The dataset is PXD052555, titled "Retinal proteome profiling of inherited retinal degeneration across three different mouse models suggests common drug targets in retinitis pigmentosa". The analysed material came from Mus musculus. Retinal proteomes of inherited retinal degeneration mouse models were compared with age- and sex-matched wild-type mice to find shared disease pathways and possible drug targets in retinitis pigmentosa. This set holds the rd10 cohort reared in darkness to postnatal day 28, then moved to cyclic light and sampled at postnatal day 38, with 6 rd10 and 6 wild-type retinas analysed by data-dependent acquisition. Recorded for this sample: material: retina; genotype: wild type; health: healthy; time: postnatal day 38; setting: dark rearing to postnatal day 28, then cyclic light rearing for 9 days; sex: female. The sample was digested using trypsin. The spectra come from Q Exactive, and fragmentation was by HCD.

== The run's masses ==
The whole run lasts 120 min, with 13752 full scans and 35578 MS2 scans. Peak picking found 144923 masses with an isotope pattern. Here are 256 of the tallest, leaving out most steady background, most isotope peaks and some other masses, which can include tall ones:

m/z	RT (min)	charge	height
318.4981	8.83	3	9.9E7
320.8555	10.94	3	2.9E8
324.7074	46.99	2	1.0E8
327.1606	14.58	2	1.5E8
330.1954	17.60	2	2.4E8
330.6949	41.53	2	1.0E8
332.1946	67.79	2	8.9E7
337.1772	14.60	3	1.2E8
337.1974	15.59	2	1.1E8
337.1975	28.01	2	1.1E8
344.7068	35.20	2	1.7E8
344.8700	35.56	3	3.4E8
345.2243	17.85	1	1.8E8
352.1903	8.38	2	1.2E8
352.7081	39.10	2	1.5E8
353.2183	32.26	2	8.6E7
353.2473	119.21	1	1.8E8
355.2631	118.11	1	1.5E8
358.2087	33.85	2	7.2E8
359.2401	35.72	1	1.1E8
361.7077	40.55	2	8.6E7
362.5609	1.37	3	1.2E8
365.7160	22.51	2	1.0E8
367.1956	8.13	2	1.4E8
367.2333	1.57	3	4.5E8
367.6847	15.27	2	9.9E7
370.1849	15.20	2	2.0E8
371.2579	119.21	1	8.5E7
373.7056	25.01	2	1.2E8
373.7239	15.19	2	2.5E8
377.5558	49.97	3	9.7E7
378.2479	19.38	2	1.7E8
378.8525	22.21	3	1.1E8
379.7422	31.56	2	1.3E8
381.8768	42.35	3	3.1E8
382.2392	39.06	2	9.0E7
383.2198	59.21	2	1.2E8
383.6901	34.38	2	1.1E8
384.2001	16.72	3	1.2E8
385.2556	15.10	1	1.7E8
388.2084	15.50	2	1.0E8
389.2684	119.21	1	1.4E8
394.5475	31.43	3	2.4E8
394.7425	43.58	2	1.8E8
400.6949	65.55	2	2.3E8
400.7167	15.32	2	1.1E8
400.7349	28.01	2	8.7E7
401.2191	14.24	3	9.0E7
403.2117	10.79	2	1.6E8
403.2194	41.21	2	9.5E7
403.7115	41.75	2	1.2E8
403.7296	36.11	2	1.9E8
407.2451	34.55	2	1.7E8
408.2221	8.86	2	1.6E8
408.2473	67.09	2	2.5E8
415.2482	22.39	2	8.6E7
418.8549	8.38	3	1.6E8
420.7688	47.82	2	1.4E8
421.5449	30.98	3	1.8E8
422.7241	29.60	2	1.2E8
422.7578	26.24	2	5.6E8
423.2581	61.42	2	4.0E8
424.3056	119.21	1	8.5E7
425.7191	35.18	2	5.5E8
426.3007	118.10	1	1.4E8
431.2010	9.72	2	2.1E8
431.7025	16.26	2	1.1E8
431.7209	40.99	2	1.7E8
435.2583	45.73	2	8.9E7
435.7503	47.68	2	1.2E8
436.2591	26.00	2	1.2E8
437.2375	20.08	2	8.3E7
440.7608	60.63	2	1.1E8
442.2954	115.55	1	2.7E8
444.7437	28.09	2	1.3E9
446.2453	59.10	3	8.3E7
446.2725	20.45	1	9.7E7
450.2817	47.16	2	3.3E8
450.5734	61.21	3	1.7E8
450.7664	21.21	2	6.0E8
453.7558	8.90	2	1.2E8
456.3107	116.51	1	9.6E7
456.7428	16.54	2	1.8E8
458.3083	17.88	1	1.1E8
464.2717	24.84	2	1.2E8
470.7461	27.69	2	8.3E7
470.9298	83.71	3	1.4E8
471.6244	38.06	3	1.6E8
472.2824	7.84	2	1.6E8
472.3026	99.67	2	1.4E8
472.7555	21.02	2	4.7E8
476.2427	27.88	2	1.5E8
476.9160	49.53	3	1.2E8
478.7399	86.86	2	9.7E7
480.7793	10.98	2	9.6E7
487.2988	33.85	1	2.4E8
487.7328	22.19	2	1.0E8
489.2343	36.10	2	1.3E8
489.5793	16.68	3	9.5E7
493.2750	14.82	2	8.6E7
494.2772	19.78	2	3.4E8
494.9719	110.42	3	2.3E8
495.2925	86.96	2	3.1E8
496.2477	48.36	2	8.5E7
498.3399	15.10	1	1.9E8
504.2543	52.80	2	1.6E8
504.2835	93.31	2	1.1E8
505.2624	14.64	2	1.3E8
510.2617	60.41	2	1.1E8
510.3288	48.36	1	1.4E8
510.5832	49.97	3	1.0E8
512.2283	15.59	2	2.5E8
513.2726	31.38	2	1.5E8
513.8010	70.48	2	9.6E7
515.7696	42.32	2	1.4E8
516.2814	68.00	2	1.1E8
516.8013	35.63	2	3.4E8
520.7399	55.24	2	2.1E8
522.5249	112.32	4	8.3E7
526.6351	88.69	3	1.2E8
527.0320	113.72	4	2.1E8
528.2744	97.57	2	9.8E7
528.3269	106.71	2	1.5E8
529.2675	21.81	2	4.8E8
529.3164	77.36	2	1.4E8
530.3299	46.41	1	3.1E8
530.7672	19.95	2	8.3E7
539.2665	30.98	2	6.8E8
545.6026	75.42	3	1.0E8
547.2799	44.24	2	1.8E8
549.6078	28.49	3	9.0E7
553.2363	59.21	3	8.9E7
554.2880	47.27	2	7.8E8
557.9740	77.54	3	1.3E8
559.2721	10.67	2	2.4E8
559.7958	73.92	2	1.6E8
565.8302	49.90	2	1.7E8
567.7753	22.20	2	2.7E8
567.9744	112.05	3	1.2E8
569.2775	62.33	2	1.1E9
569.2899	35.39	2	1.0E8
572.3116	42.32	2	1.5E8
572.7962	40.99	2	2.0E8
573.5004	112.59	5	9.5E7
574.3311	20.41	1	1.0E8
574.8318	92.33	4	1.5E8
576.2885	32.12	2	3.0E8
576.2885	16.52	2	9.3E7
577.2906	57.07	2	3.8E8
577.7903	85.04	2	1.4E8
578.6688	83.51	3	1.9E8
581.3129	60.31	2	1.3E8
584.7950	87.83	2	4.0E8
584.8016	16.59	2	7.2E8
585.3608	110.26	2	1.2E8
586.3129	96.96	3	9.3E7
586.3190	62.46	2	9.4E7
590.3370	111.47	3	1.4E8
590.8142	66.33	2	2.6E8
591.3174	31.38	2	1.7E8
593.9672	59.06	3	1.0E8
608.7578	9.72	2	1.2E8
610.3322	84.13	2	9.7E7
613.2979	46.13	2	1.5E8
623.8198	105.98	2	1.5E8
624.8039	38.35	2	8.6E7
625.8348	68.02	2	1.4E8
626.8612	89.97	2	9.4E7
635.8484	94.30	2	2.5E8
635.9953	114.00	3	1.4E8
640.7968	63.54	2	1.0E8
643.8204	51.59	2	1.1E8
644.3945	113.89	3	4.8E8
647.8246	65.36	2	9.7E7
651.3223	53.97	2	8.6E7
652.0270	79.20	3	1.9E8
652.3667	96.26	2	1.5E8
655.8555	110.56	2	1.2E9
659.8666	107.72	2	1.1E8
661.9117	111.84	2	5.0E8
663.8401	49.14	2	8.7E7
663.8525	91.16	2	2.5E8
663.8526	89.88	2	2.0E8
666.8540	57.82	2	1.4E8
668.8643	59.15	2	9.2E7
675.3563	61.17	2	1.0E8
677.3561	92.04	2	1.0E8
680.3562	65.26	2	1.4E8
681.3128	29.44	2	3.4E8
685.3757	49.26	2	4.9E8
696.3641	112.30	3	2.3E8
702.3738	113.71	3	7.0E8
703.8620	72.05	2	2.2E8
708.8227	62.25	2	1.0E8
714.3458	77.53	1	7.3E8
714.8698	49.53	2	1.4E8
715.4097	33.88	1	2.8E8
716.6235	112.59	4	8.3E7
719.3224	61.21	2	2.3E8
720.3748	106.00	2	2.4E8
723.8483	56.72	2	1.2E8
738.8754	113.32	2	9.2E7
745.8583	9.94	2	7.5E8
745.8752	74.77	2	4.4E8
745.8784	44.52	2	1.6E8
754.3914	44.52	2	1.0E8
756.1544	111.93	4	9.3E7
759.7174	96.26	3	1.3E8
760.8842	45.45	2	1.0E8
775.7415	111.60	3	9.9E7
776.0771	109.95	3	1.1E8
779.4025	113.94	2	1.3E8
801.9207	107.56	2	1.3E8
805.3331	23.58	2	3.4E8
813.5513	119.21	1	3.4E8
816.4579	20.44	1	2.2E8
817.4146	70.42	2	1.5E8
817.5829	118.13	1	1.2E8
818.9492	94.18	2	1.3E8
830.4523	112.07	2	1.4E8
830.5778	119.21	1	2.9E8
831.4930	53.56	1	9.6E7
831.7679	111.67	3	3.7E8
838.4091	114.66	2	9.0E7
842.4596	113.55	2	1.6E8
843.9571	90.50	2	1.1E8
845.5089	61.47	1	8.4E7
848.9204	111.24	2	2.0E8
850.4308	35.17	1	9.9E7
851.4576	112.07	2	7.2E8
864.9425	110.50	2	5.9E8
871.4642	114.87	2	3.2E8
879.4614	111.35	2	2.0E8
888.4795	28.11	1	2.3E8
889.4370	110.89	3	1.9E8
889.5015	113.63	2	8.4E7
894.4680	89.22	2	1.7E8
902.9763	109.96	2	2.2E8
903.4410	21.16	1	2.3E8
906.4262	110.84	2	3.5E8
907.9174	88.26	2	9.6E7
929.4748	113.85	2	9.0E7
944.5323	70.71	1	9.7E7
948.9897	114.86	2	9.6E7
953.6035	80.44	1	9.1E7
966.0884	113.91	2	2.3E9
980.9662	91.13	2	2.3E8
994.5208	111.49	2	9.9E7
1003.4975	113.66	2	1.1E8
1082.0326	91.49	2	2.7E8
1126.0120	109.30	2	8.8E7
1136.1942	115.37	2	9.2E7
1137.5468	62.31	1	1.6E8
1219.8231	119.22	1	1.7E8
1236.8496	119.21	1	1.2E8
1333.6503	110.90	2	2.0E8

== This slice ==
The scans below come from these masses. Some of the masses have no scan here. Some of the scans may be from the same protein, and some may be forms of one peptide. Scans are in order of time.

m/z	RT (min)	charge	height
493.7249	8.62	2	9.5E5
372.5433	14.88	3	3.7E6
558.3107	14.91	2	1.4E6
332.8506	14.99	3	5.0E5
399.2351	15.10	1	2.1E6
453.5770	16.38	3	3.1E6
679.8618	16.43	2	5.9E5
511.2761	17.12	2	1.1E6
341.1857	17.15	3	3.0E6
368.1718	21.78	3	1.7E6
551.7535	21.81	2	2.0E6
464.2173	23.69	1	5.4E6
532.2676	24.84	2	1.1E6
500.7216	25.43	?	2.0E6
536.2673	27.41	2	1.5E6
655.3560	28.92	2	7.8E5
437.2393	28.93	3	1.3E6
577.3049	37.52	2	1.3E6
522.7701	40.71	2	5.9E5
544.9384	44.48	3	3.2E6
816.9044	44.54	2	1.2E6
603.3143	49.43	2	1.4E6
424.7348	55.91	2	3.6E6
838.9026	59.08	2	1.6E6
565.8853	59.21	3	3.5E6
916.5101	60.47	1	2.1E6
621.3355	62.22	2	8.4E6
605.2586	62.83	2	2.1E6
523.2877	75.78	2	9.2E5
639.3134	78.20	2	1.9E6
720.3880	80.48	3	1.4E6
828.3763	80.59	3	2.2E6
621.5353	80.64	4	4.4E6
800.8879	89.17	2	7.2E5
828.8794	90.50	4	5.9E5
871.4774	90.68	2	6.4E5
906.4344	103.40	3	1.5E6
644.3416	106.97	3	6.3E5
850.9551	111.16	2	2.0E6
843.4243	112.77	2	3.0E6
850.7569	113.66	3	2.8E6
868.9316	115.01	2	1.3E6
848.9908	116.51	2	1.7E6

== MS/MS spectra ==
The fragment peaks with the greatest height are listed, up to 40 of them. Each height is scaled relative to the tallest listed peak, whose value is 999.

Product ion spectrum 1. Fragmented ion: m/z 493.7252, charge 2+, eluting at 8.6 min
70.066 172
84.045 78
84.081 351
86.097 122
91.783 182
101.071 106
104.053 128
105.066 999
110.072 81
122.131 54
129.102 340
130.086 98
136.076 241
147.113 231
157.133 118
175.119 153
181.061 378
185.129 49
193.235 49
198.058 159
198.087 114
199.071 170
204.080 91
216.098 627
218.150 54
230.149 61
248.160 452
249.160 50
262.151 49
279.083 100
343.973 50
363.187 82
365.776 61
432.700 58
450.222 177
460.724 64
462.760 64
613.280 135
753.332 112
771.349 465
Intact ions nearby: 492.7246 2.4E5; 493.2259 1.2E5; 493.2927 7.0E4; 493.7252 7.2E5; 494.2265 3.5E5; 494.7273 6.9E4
Annotated peaks:
216.098: b(2)
771.349: y(7)
248.160: y(2)
84.081: immonium K-NH3
129.102: y(1)-H2O
136.076: immonium Y
147.113: y(1)
450.222: y(4)
199.071: b(2)-NH3
613.280: y(5)
198.087: b(2)-H2O
753.332: y(7)-H2O
101.071: immonium Q
130.086: y(1)-NH3
363.187: y(3)
84.045: immonium Q-NH3
230.149: y(2)-H2O
Peptide matches:
- SQGTYSDTK (confidence 99%)
Protein: Microtubule-associated protein 2 (Map2, P20357)

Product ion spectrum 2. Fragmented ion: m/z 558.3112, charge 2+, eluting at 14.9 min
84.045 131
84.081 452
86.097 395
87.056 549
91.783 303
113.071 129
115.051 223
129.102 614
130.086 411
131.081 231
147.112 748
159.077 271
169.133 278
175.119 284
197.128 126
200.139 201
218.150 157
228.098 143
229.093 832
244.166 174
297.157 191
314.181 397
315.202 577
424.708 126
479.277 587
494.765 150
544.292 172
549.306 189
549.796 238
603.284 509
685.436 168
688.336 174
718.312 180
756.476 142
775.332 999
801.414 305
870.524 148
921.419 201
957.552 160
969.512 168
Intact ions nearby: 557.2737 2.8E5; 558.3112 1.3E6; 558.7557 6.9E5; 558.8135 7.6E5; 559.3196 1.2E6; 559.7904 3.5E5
Annotated peaks:
147.112: y(1)
129.102: y(1)-H2O
479.277: y(9)++
315.202: y(3)
87.056: immonium N
84.081: immonium K-NH3
130.086: y(1)-NH3
86.097: immonium L/I
801.414: b(8)
159.077: b(2)
549.796: p-NH3++
131.081: a(2)
200.139: y(2)-H2O
549.306: p-H2O++
688.336: b(7)
685.436: y(6)
969.512: b(10)
957.552: y(9)
218.150: y(2)
870.524: y(8)
228.098: b(3)-H2O
756.476: y(7)
Peptide matches:
- GTSNATRIPAK (confidence 99%)
Protein: Microtubule-associated protein tau (Mapt, P10637)
Likely interfering peptide: GGNIGDGGGAADR, charge 2, m/z 558.76; its peaks: b(2) 115.051, y(1) 175.119, b(3) 229.093, y(7) 603.284, y(8) 718.312, y(9) 775.332

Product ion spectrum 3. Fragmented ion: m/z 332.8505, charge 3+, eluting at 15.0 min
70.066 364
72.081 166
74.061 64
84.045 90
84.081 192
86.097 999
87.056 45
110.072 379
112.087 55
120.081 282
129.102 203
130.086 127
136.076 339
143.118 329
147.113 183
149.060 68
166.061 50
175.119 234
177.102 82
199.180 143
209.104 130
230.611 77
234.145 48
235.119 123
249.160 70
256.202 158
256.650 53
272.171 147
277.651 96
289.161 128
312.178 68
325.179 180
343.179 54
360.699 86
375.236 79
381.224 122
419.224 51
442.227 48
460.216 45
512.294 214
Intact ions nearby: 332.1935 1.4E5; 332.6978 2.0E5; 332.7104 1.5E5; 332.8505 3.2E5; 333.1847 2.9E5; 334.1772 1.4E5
Annotated peaks:
86.097: immonium L/I
110.072: immonium H
136.076: immonium Y
175.119: y(1)
512.294: y(4)
325.179: y(5)++
209.104: int AH
360.699: y(6)++
375.236: y(3)
249.160: a(2)
112.087: immonium R-NH3
256.650: y(4)++
442.227: y(7)++
Peptide matches:
- LYAHHLSR (confidence 99%)
Protein: Dipeptidyl peptidase 3 (Dpp3, Q99KK7)

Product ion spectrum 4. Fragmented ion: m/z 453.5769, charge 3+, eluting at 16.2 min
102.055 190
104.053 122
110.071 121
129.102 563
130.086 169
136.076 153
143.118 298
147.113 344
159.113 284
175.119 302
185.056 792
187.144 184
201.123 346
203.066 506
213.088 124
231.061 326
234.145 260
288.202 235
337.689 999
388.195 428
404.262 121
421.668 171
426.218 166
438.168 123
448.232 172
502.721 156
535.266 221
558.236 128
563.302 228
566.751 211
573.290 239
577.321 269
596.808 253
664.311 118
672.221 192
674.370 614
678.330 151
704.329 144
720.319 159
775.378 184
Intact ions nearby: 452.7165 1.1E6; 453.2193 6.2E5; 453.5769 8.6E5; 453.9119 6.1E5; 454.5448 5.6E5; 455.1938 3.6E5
Annotated peaks:
129.102: b(2)++
388.195: y(7)++
147.113: y(1)
234.145: y(2)
563.302: y(5)
102.055: immonium E
775.378: y(7)
130.086: y(1)-NH3
678.330: y(6)
Peptide matches:
- KKPETPDSLESK (confidence 99%)
Protein: Tubby-related protein 1 (Tulp1, Q9Z273)

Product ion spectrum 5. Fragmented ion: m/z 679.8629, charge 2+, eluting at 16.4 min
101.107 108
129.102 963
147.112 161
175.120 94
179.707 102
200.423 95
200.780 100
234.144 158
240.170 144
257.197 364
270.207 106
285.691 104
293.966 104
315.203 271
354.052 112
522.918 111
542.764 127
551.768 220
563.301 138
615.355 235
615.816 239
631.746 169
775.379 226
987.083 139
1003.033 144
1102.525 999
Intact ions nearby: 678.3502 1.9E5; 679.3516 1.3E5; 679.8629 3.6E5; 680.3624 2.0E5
The same neutral mass as scan 4, in a different charge state and at about the same time. The peaks in common include that scan's y(1), y(2), y(5) and y(7).
Annotated peaks:
1102.525: y(10)
129.102: y(1)-H2O
257.197: b(2)
615.816: y(11)++
775.379: y(7)
551.768: y(10)++
147.112: y(1)
234.144: y(2)
240.170: b(2)-NH3
563.301: y(5)
542.764: y(10)-H2O++
101.107: a(1)
Peptide matches:
- KKPETPDSLESK (confidence 99%)
Protein: Tubby-related protein 1 (Tulp1, Q9Z273)

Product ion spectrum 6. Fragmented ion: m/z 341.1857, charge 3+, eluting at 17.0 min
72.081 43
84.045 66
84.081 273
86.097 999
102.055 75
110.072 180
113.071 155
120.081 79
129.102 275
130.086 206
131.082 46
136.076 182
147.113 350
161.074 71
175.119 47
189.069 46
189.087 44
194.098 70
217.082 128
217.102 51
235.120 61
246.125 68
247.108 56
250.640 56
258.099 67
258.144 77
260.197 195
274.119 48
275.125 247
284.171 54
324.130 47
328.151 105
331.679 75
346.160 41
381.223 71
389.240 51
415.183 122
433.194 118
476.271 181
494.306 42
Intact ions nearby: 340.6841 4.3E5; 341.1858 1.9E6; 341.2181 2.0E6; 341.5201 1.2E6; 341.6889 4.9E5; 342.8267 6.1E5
Annotated peaks:
86.097: immonium L/I
147.113: y(1)
129.102: y(1)-H2O
84.081: immonium K-NH3
275.125: b(2)
130.086: y(1)-NH3
260.197: y(2)
476.271: y(4)
110.072: immonium H
217.082: int SE
415.183: b(4)-H2O
433.194: b(4)
328.151: b(3)-H2O
102.055: immonium E
84.045: immonium E-H2O
389.240: y(3)
217.102: b(4)++
189.087: int SE-CO
346.160: b(3)
Peptide matches:
- HHASISELK (confidence 99%)
Protein: Protein 4.1 (Epb41, P48193)

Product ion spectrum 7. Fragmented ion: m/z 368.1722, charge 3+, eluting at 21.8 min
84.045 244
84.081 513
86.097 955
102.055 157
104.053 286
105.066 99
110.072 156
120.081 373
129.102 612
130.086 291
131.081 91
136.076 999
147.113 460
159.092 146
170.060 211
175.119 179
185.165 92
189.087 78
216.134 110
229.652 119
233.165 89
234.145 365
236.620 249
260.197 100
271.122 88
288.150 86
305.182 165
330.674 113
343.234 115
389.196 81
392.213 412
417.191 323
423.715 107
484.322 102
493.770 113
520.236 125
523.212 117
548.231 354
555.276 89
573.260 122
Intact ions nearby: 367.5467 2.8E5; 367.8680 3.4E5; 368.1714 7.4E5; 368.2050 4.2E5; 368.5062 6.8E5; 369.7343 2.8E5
Annotated peaks:
136.076: immonium Y
129.102: y(1)-H2O
84.081: immonium K-NH3
147.113: y(1)
392.213: y(4)
234.145: y(2)
548.231: b(4)
417.191: b(3)
130.086: y(1)-NH3
104.053: immonium M
84.045: immonium E-H2O
305.182: y(3)
102.055: immonium E
520.236: a(4)
216.134: y(2)-H2O
555.276: y(5)
271.122: b(2)-NH3
288.150: b(2)
389.196: a(3)
Peptide matches:
- MREMYSASK (confidence 99%)
Protein: Adenosylhomocysteinase (Ahcy, P50247)

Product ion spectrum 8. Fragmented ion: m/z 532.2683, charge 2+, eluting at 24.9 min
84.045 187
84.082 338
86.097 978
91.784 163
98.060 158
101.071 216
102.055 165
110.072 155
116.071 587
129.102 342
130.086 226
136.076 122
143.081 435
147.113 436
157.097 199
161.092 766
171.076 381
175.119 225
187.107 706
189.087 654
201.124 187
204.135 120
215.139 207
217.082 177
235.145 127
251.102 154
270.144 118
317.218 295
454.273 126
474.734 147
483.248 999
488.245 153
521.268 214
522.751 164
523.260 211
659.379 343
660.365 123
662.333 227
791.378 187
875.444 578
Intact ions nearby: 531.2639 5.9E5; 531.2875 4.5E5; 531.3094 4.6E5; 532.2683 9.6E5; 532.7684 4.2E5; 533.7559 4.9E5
Annotated peaks:
86.097: immonium L/I
161.092: a(2)
189.087: b(2)
875.444: y(8)
147.113: y(1)
171.076: b(2)-H2O
129.102: y(1)-H2O
84.082: immonium K-NH3
317.218: y(3)
130.086: y(1)-NH3
523.260: p-H2O++
84.045: immonium E-H2O
102.055: immonium E
Peptide matches:
- STSEENVGIK (confidence 90%)
Protein: Glomulin (Glmn, Q8BZM1)

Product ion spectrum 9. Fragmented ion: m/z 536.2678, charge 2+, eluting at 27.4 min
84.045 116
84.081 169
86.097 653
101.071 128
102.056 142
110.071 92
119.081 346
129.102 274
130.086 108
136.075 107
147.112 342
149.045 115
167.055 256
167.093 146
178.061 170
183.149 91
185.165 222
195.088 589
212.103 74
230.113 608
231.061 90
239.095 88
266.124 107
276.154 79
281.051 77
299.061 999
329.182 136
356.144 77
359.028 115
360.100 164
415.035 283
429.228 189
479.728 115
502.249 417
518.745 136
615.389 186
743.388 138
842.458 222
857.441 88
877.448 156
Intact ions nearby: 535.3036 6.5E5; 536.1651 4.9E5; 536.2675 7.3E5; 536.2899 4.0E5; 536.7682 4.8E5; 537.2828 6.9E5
Annotated peaks:
86.097: immonium L/I
230.113: int ASA
195.088: b(2)
147.112: y(1)
129.102: y(1)-H2O
84.081: immonium K-NH3
877.448: y(9)
167.093: a(2)
130.086: y(1)-NH3
266.124: b(3)
110.071: immonium H
212.103: int ASA-H2O
Peptide matches:
- GHADMASAALK (confidence 90%)
Protein: Glycerophosphodiester phosphodiesterase 1 (Gde1, Q9JL56)

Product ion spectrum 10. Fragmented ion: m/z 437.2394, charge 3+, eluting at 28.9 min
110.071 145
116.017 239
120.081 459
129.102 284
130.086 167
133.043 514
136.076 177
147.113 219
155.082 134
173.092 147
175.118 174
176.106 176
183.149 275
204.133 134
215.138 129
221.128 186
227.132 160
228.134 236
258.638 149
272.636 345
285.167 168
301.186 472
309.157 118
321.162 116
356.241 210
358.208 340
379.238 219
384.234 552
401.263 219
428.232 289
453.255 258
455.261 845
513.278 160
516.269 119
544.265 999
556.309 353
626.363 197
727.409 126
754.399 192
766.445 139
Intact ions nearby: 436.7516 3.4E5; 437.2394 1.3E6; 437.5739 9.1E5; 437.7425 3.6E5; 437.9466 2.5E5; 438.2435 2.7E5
Annotated peaks:
544.265: b(4)
455.261: y(5)
384.234: b(3)
133.043: immonium C(cam)
301.186: y(3)
556.309: y(6)
272.636: b(4)++
358.208: y(4)
428.232: b(7)++
129.102: y(1)-H2O
228.134: y(5)++
147.113: y(1)
356.241: a(3)
754.399: b(6)
285.167: b(2)
130.086: y(1)-NH3
513.278: y(10)++
766.445: y(8)
155.082: int PG
204.133: y(2)
215.138: int LT
516.269: a(4)
309.157: int PGPG
321.162: b(5)++
Peptide matches:
- RQVC(cam)PLTPGPGK (confidence 99%)
Protein: Phospholipid transfer protein C2CD2L (C2cd2l, Q80X80)

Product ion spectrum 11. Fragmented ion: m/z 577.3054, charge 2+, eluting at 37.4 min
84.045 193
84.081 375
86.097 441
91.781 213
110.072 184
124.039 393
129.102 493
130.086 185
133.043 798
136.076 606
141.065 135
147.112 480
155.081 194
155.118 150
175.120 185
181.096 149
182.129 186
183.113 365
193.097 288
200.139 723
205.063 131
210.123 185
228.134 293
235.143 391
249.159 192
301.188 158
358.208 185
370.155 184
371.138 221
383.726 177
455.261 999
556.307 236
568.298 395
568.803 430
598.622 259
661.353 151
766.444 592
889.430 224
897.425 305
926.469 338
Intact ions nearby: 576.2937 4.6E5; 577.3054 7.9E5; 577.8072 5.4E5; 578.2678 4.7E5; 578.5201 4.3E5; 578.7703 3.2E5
Compared with scan 10, this peptide measures about 156.10 Da lighter. The peaks in common include scan 10's y(1), y(3), y(4), y(5), y(6) and y(8). Moved by the same mass: that scan's b(3) to 228.134 (b(2) here).
Annotated peaks:
455.261: y(5)
133.043: immonium C(cam)
200.139: a(2)
766.444: y(8)
129.102: y(1)-H2O
147.112: y(1)
86.097: immonium L/I
568.803: p-H2O++ isotope
568.298: p-H2O++
84.081: immonium K-NH3
926.469: y(9)
228.134: b(2)
556.307: y(6)
371.138: b(3)-NH3
155.081: int PG
84.045: immonium Q-NH3
130.086: y(1)-NH3
210.123: b(2)-H2O
358.208: y(4)
370.155: b(3)-H2O
383.726: y(8)++
301.188: y(3)
Peptide matches:
- QVC(cam)PLTPGPGK (confidence 99%)
Protein: Phospholipid transfer protein C2CD2L (C2cd2l, Q80X80)

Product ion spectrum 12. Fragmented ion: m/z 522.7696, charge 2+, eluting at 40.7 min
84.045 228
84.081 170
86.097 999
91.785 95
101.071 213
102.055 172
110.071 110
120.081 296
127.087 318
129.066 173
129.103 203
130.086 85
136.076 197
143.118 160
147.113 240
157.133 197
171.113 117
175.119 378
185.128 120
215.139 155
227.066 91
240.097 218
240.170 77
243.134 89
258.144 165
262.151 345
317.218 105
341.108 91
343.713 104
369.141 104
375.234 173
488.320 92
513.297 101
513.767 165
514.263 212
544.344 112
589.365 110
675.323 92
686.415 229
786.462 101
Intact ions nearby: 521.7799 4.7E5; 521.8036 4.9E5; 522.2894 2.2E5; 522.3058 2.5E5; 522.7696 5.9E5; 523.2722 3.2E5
Annotated peaks:
86.097: immonium L/I
175.119: y(1)
262.151: y(2)
686.415: y(6)
84.045: immonium Q-NH3
101.071: a(1)
375.234: y(3)
513.767: p-H2O++
215.139: int TL
589.365: y(5)
343.713: y(6)++
488.320: y(4)
227.066: b(2)-NH3
341.108: b(3)-H2O
Peptide matches:
- QDDPTLISR (confidence 99%)
Protein: L-dopachrome tautomerase (Dct, P29812)

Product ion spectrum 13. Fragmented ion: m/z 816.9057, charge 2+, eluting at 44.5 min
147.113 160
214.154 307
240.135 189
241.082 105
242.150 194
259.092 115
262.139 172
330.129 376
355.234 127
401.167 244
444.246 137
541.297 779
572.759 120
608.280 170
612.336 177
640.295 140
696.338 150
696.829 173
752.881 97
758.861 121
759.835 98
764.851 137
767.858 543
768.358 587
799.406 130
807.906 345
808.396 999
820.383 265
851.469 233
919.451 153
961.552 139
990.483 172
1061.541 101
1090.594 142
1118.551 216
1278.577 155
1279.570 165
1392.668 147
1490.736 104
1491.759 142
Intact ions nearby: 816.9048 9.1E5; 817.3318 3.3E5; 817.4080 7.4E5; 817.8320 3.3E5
Annotated peaks:
808.396: p-NH3++
807.906: p-H2O++
214.154: a(2)
820.383: y(7)
1118.551: y(11)
242.150: b(2)
990.483: y(9)
262.139: y(2)
1279.570: y(12) isotope
147.113: y(1)
1278.577: y(12)
919.451: y(8)
696.338: y(13)++
355.234: b(3)
1061.541: y(10)
752.881: y(14)++
Peptide matches:
- QLLC(cam)GAAVGTREDDK (confidence 99%)
Protein: Inosine-5'-monophosphate dehydrogenase 1 (Impdh1, P50096)

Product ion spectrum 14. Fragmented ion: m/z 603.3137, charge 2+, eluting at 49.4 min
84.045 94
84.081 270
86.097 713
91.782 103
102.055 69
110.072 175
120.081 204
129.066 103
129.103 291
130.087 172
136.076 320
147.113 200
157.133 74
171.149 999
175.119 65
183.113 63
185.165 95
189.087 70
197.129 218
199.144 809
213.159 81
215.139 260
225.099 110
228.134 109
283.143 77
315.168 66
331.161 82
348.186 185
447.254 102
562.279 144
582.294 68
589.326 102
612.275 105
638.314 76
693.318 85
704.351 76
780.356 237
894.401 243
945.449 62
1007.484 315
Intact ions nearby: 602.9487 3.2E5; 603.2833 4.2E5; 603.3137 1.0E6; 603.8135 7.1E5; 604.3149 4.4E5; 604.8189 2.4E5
Annotated peaks:
171.149: a(2)
199.144: b(2)
86.097: immonium L/I
1007.484: y(9)
129.103: y(1)-H2O
84.081: immonium K-NH3
894.401: y(8)
780.356: y(7)
147.113: y(1)
348.186: y(3)
130.087: y(1)-NH3
562.279: y(5)
228.134: int LN
447.254: y(4)
185.165: int VL-CO
693.318: y(6)
331.161: y(3)-NH3
213.159: int VL
315.168: int LNS
Peptide matches:
- VVLNSMDVNSK (confidence 99%)
Protein: Tyrosine-protein phosphatase non-receptor type substrate 1 (Sirpa, P97797)

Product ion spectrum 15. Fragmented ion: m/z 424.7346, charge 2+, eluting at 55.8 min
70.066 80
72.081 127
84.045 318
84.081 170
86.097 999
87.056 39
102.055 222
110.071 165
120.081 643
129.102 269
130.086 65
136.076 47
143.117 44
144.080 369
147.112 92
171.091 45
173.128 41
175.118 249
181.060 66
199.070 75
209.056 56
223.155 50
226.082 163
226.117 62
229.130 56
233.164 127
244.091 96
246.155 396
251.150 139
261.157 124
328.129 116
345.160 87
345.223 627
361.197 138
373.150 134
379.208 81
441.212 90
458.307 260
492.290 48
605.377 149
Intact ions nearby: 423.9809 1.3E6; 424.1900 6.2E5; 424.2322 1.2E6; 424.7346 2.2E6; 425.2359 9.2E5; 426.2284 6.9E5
Annotated peaks:
86.097: immonium L/I
120.081: immonium F
345.223: y(3)
246.155: y(2)
84.045: immonium E-H2O
458.307: y(4)
175.118: y(1)
102.055: a(1)
226.082: b(2)-H2O
605.377: y(5)
373.150: b(3)-H2O
233.164: int FL-CO
72.081: immonium V
261.157: int FL
244.091: b(2)
229.130: y(2)-NH3
87.056: immonium N
Peptide matches:
- ENFLVAR (confidence 99%)
Protein: Tubby-related protein 1 (Tulp1, Q9Z273)

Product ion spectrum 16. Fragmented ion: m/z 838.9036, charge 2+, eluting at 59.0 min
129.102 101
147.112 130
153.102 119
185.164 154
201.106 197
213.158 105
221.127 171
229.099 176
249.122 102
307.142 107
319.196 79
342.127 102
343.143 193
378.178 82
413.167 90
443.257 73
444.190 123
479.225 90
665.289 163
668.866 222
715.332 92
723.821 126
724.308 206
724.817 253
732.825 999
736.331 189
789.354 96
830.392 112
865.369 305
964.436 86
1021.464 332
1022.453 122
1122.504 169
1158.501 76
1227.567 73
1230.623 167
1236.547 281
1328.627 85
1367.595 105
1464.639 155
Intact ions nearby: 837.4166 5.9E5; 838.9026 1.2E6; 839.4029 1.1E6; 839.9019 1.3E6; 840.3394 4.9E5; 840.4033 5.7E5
Annotated peaks:
732.825: y(14)++
1021.464: y(10)
865.369: y(8)
1236.547: y(12)
724.817: y(14)-NH3++ isotope
724.308: y(14)-NH3++
201.106: int PM-CO
343.143: int PMN
736.331: y(7)
229.099: int PM
1122.504: y(11)
665.289: y(6)
1464.639: y(14)
185.164: a(2)
147.112: y(1)
723.821: y(14)-H2O++
444.190: int PMNT
830.392: p-NH3++
307.142: y(2)
1367.595: y(13)
213.158: b(2)
129.102: y(1)-H2O
479.225: y(4)
964.436: y(9)
378.178: y(3)
Peptide matches:
- VLPMNTGVEAGETAC(cam)K (confidence 99%)
Protein: Ornithine aminotransferase, mitochondrial (Oat, P29758)

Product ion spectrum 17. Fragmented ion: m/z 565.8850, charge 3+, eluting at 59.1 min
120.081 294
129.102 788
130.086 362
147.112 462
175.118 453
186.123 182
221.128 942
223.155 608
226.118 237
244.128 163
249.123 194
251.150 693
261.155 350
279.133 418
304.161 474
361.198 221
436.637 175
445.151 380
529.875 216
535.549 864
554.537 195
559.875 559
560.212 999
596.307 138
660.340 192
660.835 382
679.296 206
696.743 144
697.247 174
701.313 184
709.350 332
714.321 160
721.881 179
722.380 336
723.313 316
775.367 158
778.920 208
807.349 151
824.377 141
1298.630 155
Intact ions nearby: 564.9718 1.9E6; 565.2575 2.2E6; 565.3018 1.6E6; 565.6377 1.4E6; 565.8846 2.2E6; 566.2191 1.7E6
Annotated peaks:
560.212: p-NH3+++
559.875: p-H2O+++
304.161: y(2)
175.118: y(1)
709.350: y(5)
436.637: b(6)++
697.247: b(10)++ isotope
807.349: y(6)-NH3
696.743: b(10)++
824.377: y(6)
Peptide matches:
- C(cam)C(cam)EEVRDYIEER, carrying a calcium ion in place of two protons (+37.947 Da) at an undetermined site (confidence 40%)
Protein: Guanine nucleotide-binding protein G(T) subunit gamma-T1 (Gngt1, Q61012), if the peptide is right

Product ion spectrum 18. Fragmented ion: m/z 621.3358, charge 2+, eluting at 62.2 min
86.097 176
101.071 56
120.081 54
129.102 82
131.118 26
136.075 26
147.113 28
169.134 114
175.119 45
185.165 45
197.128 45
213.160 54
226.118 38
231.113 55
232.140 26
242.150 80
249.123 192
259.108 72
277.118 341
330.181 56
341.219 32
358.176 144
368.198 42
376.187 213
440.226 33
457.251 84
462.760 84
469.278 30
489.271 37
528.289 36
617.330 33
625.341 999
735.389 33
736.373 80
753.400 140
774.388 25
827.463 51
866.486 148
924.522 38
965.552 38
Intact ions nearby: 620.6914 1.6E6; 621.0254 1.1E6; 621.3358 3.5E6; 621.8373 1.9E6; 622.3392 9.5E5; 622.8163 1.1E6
Annotated peaks:
625.341: y(6)
277.118: b(2)
376.187: b(3)
249.123: a(2)
86.097: immonium L/I
866.486: y(8)
358.176: b(3)-H2O
753.400: y(7)
457.251: y(4)
736.373: y(7)-NH3
242.150: int LQ
259.108: b(2)-H2O
101.071: immonium Q
213.160: int VL
120.081: immonium F
175.119: y(1)
185.165: int VL-CO
226.118: int QP
965.552: y(9)
489.271: b(4)
528.289: y(5)
617.330: b(5)
440.226: y(4)-NH3
341.219: int VLQ
232.140: y(2)
Peptide matches:
- EFVLQPAPQGR (confidence 99%)
Protein: Tubby-related protein 1 (Tulp1, Q9Z273)

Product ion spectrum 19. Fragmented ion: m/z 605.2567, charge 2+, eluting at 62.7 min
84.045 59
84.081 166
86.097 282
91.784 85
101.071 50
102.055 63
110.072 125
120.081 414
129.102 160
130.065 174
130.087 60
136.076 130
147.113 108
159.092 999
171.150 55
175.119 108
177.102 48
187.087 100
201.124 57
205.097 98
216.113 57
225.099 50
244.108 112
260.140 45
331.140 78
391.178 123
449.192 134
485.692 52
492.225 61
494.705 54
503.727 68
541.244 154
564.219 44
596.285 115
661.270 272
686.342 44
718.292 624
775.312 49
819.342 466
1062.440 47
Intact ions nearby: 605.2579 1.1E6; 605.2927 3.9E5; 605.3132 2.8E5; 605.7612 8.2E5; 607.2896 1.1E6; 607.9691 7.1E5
Annotated peaks:
159.092: immonium W
718.292: y(6)
819.342: y(7)
120.081: immonium F
661.270: y(5)
449.192: y(3)
391.178: b(3)
244.108: int GW
175.119: y(1)
187.087: b(2)-H2O
205.097: b(2)
331.140: y(5)++
492.225: b(4)
216.113: int GW-CO
494.705: y(8)-NH3++
177.102: a(2)
1062.440: y(9)
564.219: y(4)
Peptide matches:
- FGWTGPDC(cam)NR (confidence 99%)
Protein: L-dopachrome tautomerase (Dct, P29812)

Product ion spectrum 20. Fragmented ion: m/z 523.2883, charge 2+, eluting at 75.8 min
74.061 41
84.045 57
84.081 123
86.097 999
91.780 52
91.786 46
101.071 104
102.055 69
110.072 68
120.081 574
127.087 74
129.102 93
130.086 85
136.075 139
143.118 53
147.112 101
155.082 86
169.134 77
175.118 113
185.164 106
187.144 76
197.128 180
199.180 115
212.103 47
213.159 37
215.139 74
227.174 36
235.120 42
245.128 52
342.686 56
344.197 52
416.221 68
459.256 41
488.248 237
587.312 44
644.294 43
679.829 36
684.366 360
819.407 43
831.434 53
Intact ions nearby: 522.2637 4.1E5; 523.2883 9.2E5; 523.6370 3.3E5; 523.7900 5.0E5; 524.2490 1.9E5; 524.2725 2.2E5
Annotated peaks:
86.097: immonium L/I
120.081: immonium F
684.366: y(6)
488.248: y(4)
197.128: b(2)-H2O
175.118: y(1)
187.144: a(2)
215.139: b(2)
102.055: immonium E
416.221: y(7)++
84.045: immonium E-H2O
342.686: y(6)++
831.434: y(7)
344.197: b(3)-H2O
245.128: int FP
587.312: y(5)
459.256: b(4)
74.061: immonium T
Peptide matches:
- LTFPVPSER (confidence 99%)
Protein: Membrane-associated phosphatidylinositol transfer protein 1 (Pitpnm1, O35954)

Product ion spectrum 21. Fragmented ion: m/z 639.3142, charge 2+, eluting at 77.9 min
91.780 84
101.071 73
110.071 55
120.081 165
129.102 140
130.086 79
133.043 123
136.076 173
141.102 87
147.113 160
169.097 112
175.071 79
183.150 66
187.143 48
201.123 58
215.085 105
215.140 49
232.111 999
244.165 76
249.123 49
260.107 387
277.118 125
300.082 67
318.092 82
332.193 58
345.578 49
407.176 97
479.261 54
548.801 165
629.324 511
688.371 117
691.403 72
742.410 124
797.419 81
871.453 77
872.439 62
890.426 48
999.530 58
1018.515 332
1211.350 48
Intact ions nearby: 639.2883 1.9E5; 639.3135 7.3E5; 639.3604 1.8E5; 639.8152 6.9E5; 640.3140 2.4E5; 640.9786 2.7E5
Annotated peaks:
232.111: a(2)
629.324: y(6)
260.107: b(2)
1018.515: y(9)
120.081: immonium F
147.113: y(1)
129.102: y(1)-H2O
277.118: int FE
742.410: y(7)
133.043: a(1)
169.097: int PA
407.176: b(3)
141.102: int PA-CO
130.086: y(1)-NH3
871.453: y(8)
332.193: y(3)
201.123: y(2)-NH3
249.123: int FE-CO
Peptide matches:
- C(cam)VFELPAENAK (confidence 99%)
Protein: Vesicle-associated membrane protein-associated protein B (Vapb, Q9QY76)

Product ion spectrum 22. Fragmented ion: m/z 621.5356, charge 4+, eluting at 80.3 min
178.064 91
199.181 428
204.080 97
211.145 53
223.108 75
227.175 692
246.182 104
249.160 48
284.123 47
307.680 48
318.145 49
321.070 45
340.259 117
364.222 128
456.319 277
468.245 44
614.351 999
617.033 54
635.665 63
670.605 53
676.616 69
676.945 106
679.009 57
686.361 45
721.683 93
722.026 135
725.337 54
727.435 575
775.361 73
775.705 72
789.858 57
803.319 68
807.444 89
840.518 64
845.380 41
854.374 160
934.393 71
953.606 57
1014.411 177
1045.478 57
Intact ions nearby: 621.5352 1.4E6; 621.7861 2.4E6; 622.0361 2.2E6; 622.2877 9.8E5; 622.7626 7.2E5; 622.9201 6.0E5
Annotated peaks:
456.319: y(4)
1014.411: b(16)++
676.945: b(16)+++ isotope
246.182: y(2)
676.616: b(16)+++
635.665: y(16)+++
617.033: p-H2O++++
321.070: b(2)
686.361: y(12)++
Peptide matches:
- C(cam)C(cam)EEVRDYIEERSGEDPLVK (confidence 90%)
Protein: Guanine nucleotide-binding protein G(T) subunit gamma-T1 (Gngt1, Q61012)

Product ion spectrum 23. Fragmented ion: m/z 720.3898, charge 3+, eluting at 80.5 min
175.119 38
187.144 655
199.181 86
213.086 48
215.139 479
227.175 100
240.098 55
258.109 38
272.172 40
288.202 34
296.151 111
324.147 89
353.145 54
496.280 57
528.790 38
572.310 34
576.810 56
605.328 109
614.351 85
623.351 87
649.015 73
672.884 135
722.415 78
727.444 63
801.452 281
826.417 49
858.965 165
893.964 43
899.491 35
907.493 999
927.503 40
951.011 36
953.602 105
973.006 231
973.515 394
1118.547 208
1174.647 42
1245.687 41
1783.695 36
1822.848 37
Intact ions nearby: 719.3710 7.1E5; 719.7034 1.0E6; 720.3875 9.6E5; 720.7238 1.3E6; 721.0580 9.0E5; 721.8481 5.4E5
Annotated peaks:
907.493: y(17)++
187.144: a(2)
215.139: b(2)
973.515: y(18)++ isotope
801.452: y(15)++
973.006: y(18)++
858.965: y(16)++
672.884: y(12)++
605.328: y(17)+++
623.351: y(11)++
722.415: y(13)++
649.015: y(18)+++
213.086: int PD
1245.687: y(11)
272.172: y(2)
927.503: y(8)-NH3
175.119: y(1)
Peptide matches:
- TIMPDGTVVTTVTTVQSRPR (confidence 90%)
Protein: Phospholipid transfer protein C2CD2L (C2cd2l, Q80X80)

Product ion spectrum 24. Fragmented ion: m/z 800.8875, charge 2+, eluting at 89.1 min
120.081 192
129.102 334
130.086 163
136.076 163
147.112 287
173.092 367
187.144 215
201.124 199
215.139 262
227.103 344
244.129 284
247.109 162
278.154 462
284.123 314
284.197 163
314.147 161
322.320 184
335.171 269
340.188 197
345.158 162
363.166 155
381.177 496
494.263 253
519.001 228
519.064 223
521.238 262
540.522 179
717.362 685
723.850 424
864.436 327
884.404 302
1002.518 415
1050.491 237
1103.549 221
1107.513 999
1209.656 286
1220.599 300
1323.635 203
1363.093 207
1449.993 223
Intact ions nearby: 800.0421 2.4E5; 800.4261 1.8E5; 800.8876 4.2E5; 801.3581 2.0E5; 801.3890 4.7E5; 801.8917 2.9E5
Annotated peaks:
1107.513: y(10)
717.362: y(6)
381.177: b(4)
278.154: y(2)
723.850: y(13)++
227.103: int PE
129.102: y(1)-H2O
864.436: y(7)
284.123: int GPE
884.404: b(9)
1220.599: y(11)
147.112: y(1)
521.238: y(4)
494.263: b(5)
1050.491: y(9)
1323.635: b(13)
340.188: int PEL
120.081: immonium F
130.086: y(1)-NH3
363.166: b(4)-H2O
Peptide matches:
- PGPELGGEFPVQDMK (confidence 99%)
Protein: MAP kinase-activating death domain protein (Madd, Q80U28)

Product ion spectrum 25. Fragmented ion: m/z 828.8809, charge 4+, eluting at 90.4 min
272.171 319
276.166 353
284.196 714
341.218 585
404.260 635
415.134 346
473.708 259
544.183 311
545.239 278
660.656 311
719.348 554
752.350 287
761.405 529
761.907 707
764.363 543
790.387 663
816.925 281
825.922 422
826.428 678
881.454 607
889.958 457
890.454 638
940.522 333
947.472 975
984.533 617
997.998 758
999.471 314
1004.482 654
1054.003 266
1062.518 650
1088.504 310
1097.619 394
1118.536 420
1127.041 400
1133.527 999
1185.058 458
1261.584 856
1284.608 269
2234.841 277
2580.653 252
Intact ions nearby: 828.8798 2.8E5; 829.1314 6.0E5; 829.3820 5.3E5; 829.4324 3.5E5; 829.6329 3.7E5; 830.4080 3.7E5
Annotated peaks:
947.472: y(15)++
997.998: y(16)++
761.907: y(12)++ isotope
826.428: y(13)++ isotope
1062.518: y(17)++
890.454: y(14)++ isotope
404.260: y(3)
881.454: y(14)-NH3++
761.405: y(12)++
889.958: y(14)++
825.922: y(13)++
1118.536: y(18)-NH3++
1127.041: y(18)++
415.134: b(4)-NH3
999.471: y(25)+++
816.925: y(13)-H2O++
545.239: b(5)
1054.003: y(17)-NH3++
Peptide matches:
- QGMDLSANQDEETDQETFQLEIDRDTRK (confidence 90%)
Protein: Fascin (Fscn1, Q61553)

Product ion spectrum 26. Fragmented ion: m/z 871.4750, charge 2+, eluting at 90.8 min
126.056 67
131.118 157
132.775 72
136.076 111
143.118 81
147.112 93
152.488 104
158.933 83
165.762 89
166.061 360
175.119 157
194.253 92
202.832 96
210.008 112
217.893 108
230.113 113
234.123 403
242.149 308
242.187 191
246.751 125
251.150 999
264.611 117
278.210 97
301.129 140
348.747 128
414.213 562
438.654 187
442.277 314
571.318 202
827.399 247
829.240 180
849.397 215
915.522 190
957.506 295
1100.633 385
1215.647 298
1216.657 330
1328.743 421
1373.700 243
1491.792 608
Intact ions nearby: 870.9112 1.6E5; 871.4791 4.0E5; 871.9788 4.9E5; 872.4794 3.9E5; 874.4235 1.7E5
Annotated peaks:
251.150: b(2)
1491.792: y(13)
414.213: b(3)
1328.743: y(12)
1100.633: y(10)
1216.657: y(11) isotope
442.277: y(4)
1215.647: y(11)
571.318: y(5)
175.119: y(1)
301.129: int HY
136.076: immonium Y
Peptide matches:
- IHYLDTTTLIEPVAR (confidence 99%)
Protein: Adapter molecule crk (Crk, Q64010)

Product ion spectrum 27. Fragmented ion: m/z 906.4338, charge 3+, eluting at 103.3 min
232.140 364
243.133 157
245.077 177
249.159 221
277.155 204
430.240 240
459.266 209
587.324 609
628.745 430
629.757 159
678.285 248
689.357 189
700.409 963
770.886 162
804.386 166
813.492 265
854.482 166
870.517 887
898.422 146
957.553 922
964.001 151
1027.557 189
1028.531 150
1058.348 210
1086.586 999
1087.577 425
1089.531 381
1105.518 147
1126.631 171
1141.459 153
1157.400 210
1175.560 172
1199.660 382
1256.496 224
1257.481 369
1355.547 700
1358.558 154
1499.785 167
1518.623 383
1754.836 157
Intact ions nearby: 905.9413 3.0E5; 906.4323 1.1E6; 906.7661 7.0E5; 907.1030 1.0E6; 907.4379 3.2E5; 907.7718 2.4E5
Annotated peaks:
1086.586: y(10)
700.409: y(6)
957.553: y(9)
870.517: y(8)
1355.547: b(12)
587.324: y(5)
628.745: b(11)++
1518.623: b(13)
1199.660: y(11)
232.140: y(2)
813.492: y(7)
678.285: b(12)++
1256.496: b(11)
249.159: int YI-CO
459.266: y(4)
277.155: int YI
243.133: int IE
1141.459: b(10)
Peptide matches:
- VVNDDC(cam)THEADVYIESGIIQQVGR (confidence 99%)
Protein: Dihydropyrimidinase-related protein 5 (Dpysl5, Q9EQF6)

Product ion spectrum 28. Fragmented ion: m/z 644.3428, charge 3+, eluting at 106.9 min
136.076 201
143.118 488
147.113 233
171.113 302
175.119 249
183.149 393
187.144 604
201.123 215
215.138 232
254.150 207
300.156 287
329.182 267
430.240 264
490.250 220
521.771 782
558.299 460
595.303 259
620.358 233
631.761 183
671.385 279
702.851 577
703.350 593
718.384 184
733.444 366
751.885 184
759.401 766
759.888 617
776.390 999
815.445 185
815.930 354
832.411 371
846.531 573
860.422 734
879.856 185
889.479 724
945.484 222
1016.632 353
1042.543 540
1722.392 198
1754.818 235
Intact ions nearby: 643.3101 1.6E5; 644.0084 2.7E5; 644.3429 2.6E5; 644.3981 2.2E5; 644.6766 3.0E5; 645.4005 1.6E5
Annotated peaks:
776.390: b(6)
521.771: y(9)++
889.479: b(7)
1042.543: y(9)
832.411: y(7)
147.113: y(1)
945.484: y(8)
490.250: y(4)
Peptide matches:
- TFRIEEIPLDQVDIDK (confidence 90%)
Protein: Ubiquitin carboxyl-terminal hydrolase 7 (Usp7, Q6A4J8)

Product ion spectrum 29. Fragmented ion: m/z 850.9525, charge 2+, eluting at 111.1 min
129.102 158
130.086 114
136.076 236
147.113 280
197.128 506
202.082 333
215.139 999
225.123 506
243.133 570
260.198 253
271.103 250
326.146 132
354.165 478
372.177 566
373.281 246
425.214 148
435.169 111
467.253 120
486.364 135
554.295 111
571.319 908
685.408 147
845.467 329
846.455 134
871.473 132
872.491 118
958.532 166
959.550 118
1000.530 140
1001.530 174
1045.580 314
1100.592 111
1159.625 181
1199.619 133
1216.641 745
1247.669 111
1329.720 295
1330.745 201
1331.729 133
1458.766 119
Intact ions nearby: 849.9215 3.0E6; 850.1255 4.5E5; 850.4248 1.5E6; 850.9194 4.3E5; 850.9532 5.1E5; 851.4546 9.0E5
Annotated peaks:
215.139: a(2)
1216.641: y(11)
243.133: b(2)
372.177: b(3)
225.123: b(2)-H2O
354.165: b(3)-H2O
202.082: int NS
845.467: y(7)
1045.580: y(9)
1329.720: y(12)
147.113: y(1)
260.198: y(2)
373.281: y(3)
1159.625: y(10)
129.102: y(1)-H2O
486.364: y(4)
1199.619: y(11)-NH3
467.253: b(4)-H2O
1458.766: y(13)
130.086: y(1)-NH3
Peptide matches:
- EIELGNSLDEDIILK (confidence 99%)
Protein: Protein 4.1 (Epb41, P48193)

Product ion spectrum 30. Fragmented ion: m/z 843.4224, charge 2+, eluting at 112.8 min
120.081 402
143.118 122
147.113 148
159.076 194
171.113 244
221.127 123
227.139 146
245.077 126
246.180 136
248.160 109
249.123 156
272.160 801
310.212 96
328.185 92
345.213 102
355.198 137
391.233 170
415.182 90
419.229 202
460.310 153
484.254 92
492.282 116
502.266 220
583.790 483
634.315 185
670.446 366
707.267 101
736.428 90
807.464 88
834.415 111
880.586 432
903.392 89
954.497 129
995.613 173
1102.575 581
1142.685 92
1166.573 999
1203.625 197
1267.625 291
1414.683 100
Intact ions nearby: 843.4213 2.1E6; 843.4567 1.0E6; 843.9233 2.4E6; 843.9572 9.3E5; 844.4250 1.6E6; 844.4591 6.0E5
Annotated peaks:
1166.573: y(10)
272.160: b(3)
1102.575: y(10)-CH4SO
583.790: y(10)++
120.081: immonium F
1267.625: y(11)
502.266: b(5)-H2O
419.229: b(4)
1203.625: y(11)-CH4SO
159.076: b(2)
634.315: y(11)++
391.233: a(4)
249.123: int FT
460.310: y(4)
147.113: y(1)
246.180: y(2)
954.497: y(8)
221.127: int FT-CO
834.415: p-H2O++
707.267: int PDM(ox)AFE
1414.683: y(12)
736.428: y(6)
807.464: y(7)
Peptide matches:
- TGLFTPDM(ox)AFETIVK (confidence 90%)
Protein: Dynamin-1 (Dnm1, P39053)
Likely interfering peptide: VAEDEFDPIPVLITK, charge 2, m/z 843.45; its peaks: b(2) 171.113, y(2) 248.160, b(4) 415.182, y(6) 670.446, y(8) 880.586, y(9) 995.613, y(10) 1142.685

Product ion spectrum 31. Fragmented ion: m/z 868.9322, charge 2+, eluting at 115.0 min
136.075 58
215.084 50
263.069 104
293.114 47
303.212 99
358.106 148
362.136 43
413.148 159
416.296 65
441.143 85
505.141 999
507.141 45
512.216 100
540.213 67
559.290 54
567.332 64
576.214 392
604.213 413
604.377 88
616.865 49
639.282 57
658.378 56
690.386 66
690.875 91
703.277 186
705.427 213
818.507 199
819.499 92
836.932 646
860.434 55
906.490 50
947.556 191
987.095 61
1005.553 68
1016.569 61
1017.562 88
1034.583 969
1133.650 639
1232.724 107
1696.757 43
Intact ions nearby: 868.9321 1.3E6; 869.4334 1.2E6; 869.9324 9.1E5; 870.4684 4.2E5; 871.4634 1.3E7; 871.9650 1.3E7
Annotated peaks:
505.141: b(4)
1034.583: y(9)
836.932: p-CH4SO++
1133.650: y(10)
604.213: b(5)
576.214: a(5)
705.427: y(6)
818.507: y(7)
947.556: y(8)
703.277: b(6)
358.106: b(3)
1232.724: y(11)
263.069: int DM(ox)
303.212: y(2)
604.377: y(5)
1017.562: y(9)-NH3
441.143: b(4)-CH4SO
540.213: b(5)-CH4SO
690.386: y(12)++
416.296: y(3)
567.332: y(10)++
1016.569: y(9)-H2O
639.282: b(6)-CH4SO
658.378: y(12)-CH4SO++
215.084: a(2)
616.865: y(11)++
362.136: int VDM(ox)
Peptide matches:
- C(pyrocam)VDM(ox)VVSELTSTIRK (confidence 70%)
Protein: a variant or close relative of Dynamin-1 (Dnm1, P39053), if the peptide is right

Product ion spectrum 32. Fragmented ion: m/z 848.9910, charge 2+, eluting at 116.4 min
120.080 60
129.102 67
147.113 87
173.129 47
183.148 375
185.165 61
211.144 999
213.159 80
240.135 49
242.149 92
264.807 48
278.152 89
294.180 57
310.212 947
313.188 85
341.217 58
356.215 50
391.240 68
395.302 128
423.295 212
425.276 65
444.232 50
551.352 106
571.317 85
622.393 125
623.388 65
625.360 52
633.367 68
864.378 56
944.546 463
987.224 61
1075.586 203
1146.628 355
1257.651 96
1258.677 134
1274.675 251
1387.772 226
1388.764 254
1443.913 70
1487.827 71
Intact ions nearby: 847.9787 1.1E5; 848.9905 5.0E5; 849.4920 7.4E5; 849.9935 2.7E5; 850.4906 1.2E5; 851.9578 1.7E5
Annotated peaks:
211.144: b(2)
310.212: b(3)
944.546: y(8)
183.148: a(2)
1146.628: y(10)
1388.764: y(12) isotope
1274.675: y(11)
1387.772: y(12)
423.295: b(4)
1075.586: y(9)
395.302: a(4)
622.393: b(6)
551.352: b(5)
1257.651: y(11)-NH3
242.149: int IQ
278.152: y(2)
147.113: y(1)
313.188: int IQA
213.159: int LV
391.240: y(3)
633.367: y(5)
129.102: y(1)-H2O
425.276: int PTLI
185.165: int LV-CO
341.217: int VIQ
356.215: int LIE
Peptide matches:
- PLVIQAMPTLIELMK (confidence 99%)
Protein: Importin subunit beta-1 (Kpnb1, P70168)

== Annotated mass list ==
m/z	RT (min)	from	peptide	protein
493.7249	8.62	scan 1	SQGTYSDTK	Map2
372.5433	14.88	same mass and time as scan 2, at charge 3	GTSNATRIPAK	Mapt
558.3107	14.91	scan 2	GTSNATRIPAK	Mapt
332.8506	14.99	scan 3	LYAHHLSR	Dpp3
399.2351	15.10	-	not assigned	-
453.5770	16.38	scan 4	KKPETPDSLESK	Tulp1
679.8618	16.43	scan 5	KKPETPDSLESK	Tulp1
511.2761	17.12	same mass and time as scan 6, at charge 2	HHASISELK	Epb41
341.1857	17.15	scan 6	HHASISELK	Epb41
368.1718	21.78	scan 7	MREMYSASK	Ahcy
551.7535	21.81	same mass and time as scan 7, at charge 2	MREMYSASK	Ahcy
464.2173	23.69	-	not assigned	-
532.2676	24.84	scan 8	STSEENVGIK	Glmn
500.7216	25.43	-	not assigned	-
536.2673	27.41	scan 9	GHADMASAALK	Gde1
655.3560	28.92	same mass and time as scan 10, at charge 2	RQVC(cam)PLTPGPGK	C2cd2l
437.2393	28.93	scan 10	RQVC(cam)PLTPGPGK	C2cd2l
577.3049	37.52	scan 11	QVC(cam)PLTPGPGK	C2cd2l
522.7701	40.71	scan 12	QDDPTLISR	Dct
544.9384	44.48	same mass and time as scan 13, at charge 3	QLLC(cam)GAAVGTREDDK	Impdh1
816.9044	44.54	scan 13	QLLC(cam)GAAVGTREDDK	Impdh1
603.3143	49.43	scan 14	VVLNSMDVNSK	Sirpa
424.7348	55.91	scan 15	ENFLVAR	Tulp1
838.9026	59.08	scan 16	VLPMNTGVEAGETAC(cam)K	Oat
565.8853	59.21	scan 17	C(cam)C(cam)EEVRDYIEER with a calcium ion in place of two protons (+37.947 Da) (unlocalised) (only a guess)	Gngt1, if the peptide is right
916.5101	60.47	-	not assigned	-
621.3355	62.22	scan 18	EFVLQPAPQGR	Tulp1
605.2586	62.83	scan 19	FGWTGPDC(cam)NR	Dct
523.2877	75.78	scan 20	LTFPVPSER	Pitpnm1
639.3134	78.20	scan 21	C(cam)VFELPAENAK	Vapb
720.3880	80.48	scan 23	TIMPDGTVVTTVTTVQSRPR	C2cd2l
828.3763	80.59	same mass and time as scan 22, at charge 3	C(cam)C(cam)EEVRDYIEERSGEDPLVK	Gngt1
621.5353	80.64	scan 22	C(cam)C(cam)EEVRDYIEERSGEDPLVK	Gngt1
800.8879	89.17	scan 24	PGPELGGEFPVQDMK	Madd
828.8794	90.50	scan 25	QGMDLSANQDEETDQETFQLEIDRDTRK	Fscn1
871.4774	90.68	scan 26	IHYLDTTTLIEPVAR	Crk
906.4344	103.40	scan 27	VVNDDC(cam)THEADVYIESGIIQQVGR	Dpysl5
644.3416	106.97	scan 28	TFRIEEIPLDQVDIDK	Usp7
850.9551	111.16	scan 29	EIELGNSLDEDIILK	Epb41
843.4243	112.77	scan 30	TGLFTPDM(ox)AFETIVK	Dnm1
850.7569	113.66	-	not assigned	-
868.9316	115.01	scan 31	C(pyrocam)VDM(ox)VVSELTSTIRK (uncertain)	a variant or close relative of Dnm1, if the peptide is right
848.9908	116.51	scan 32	PLVIQAMPTLIELMK	Kpnb1

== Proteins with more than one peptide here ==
- Scans 4, 5, 15 and 18: 3 peptides of Tubby-related protein 1 (Tulp1, Q9Z273). These scans cover residues 44-55, 99-105 and 294-304 of its 543 residues.
- Scans 6 and 29: 2 peptides of Protein 4.1 (Epb41, P48193). These scans cover residues 117-131 and 675-683 of its 858 residues.
- Scans 10, 11 and 23: 3 peptides of Phospholipid transfer protein C2CD2L (C2cd2l, Q80X80). These scans cover residues 382-393 and 438-457 of its 706 residues.
- Scans 12 and 19: 2 peptides of L-dopachrome tautomerase (Dct, P29812). These scans cover residues 111-120 and 267-275 of its 517 residues.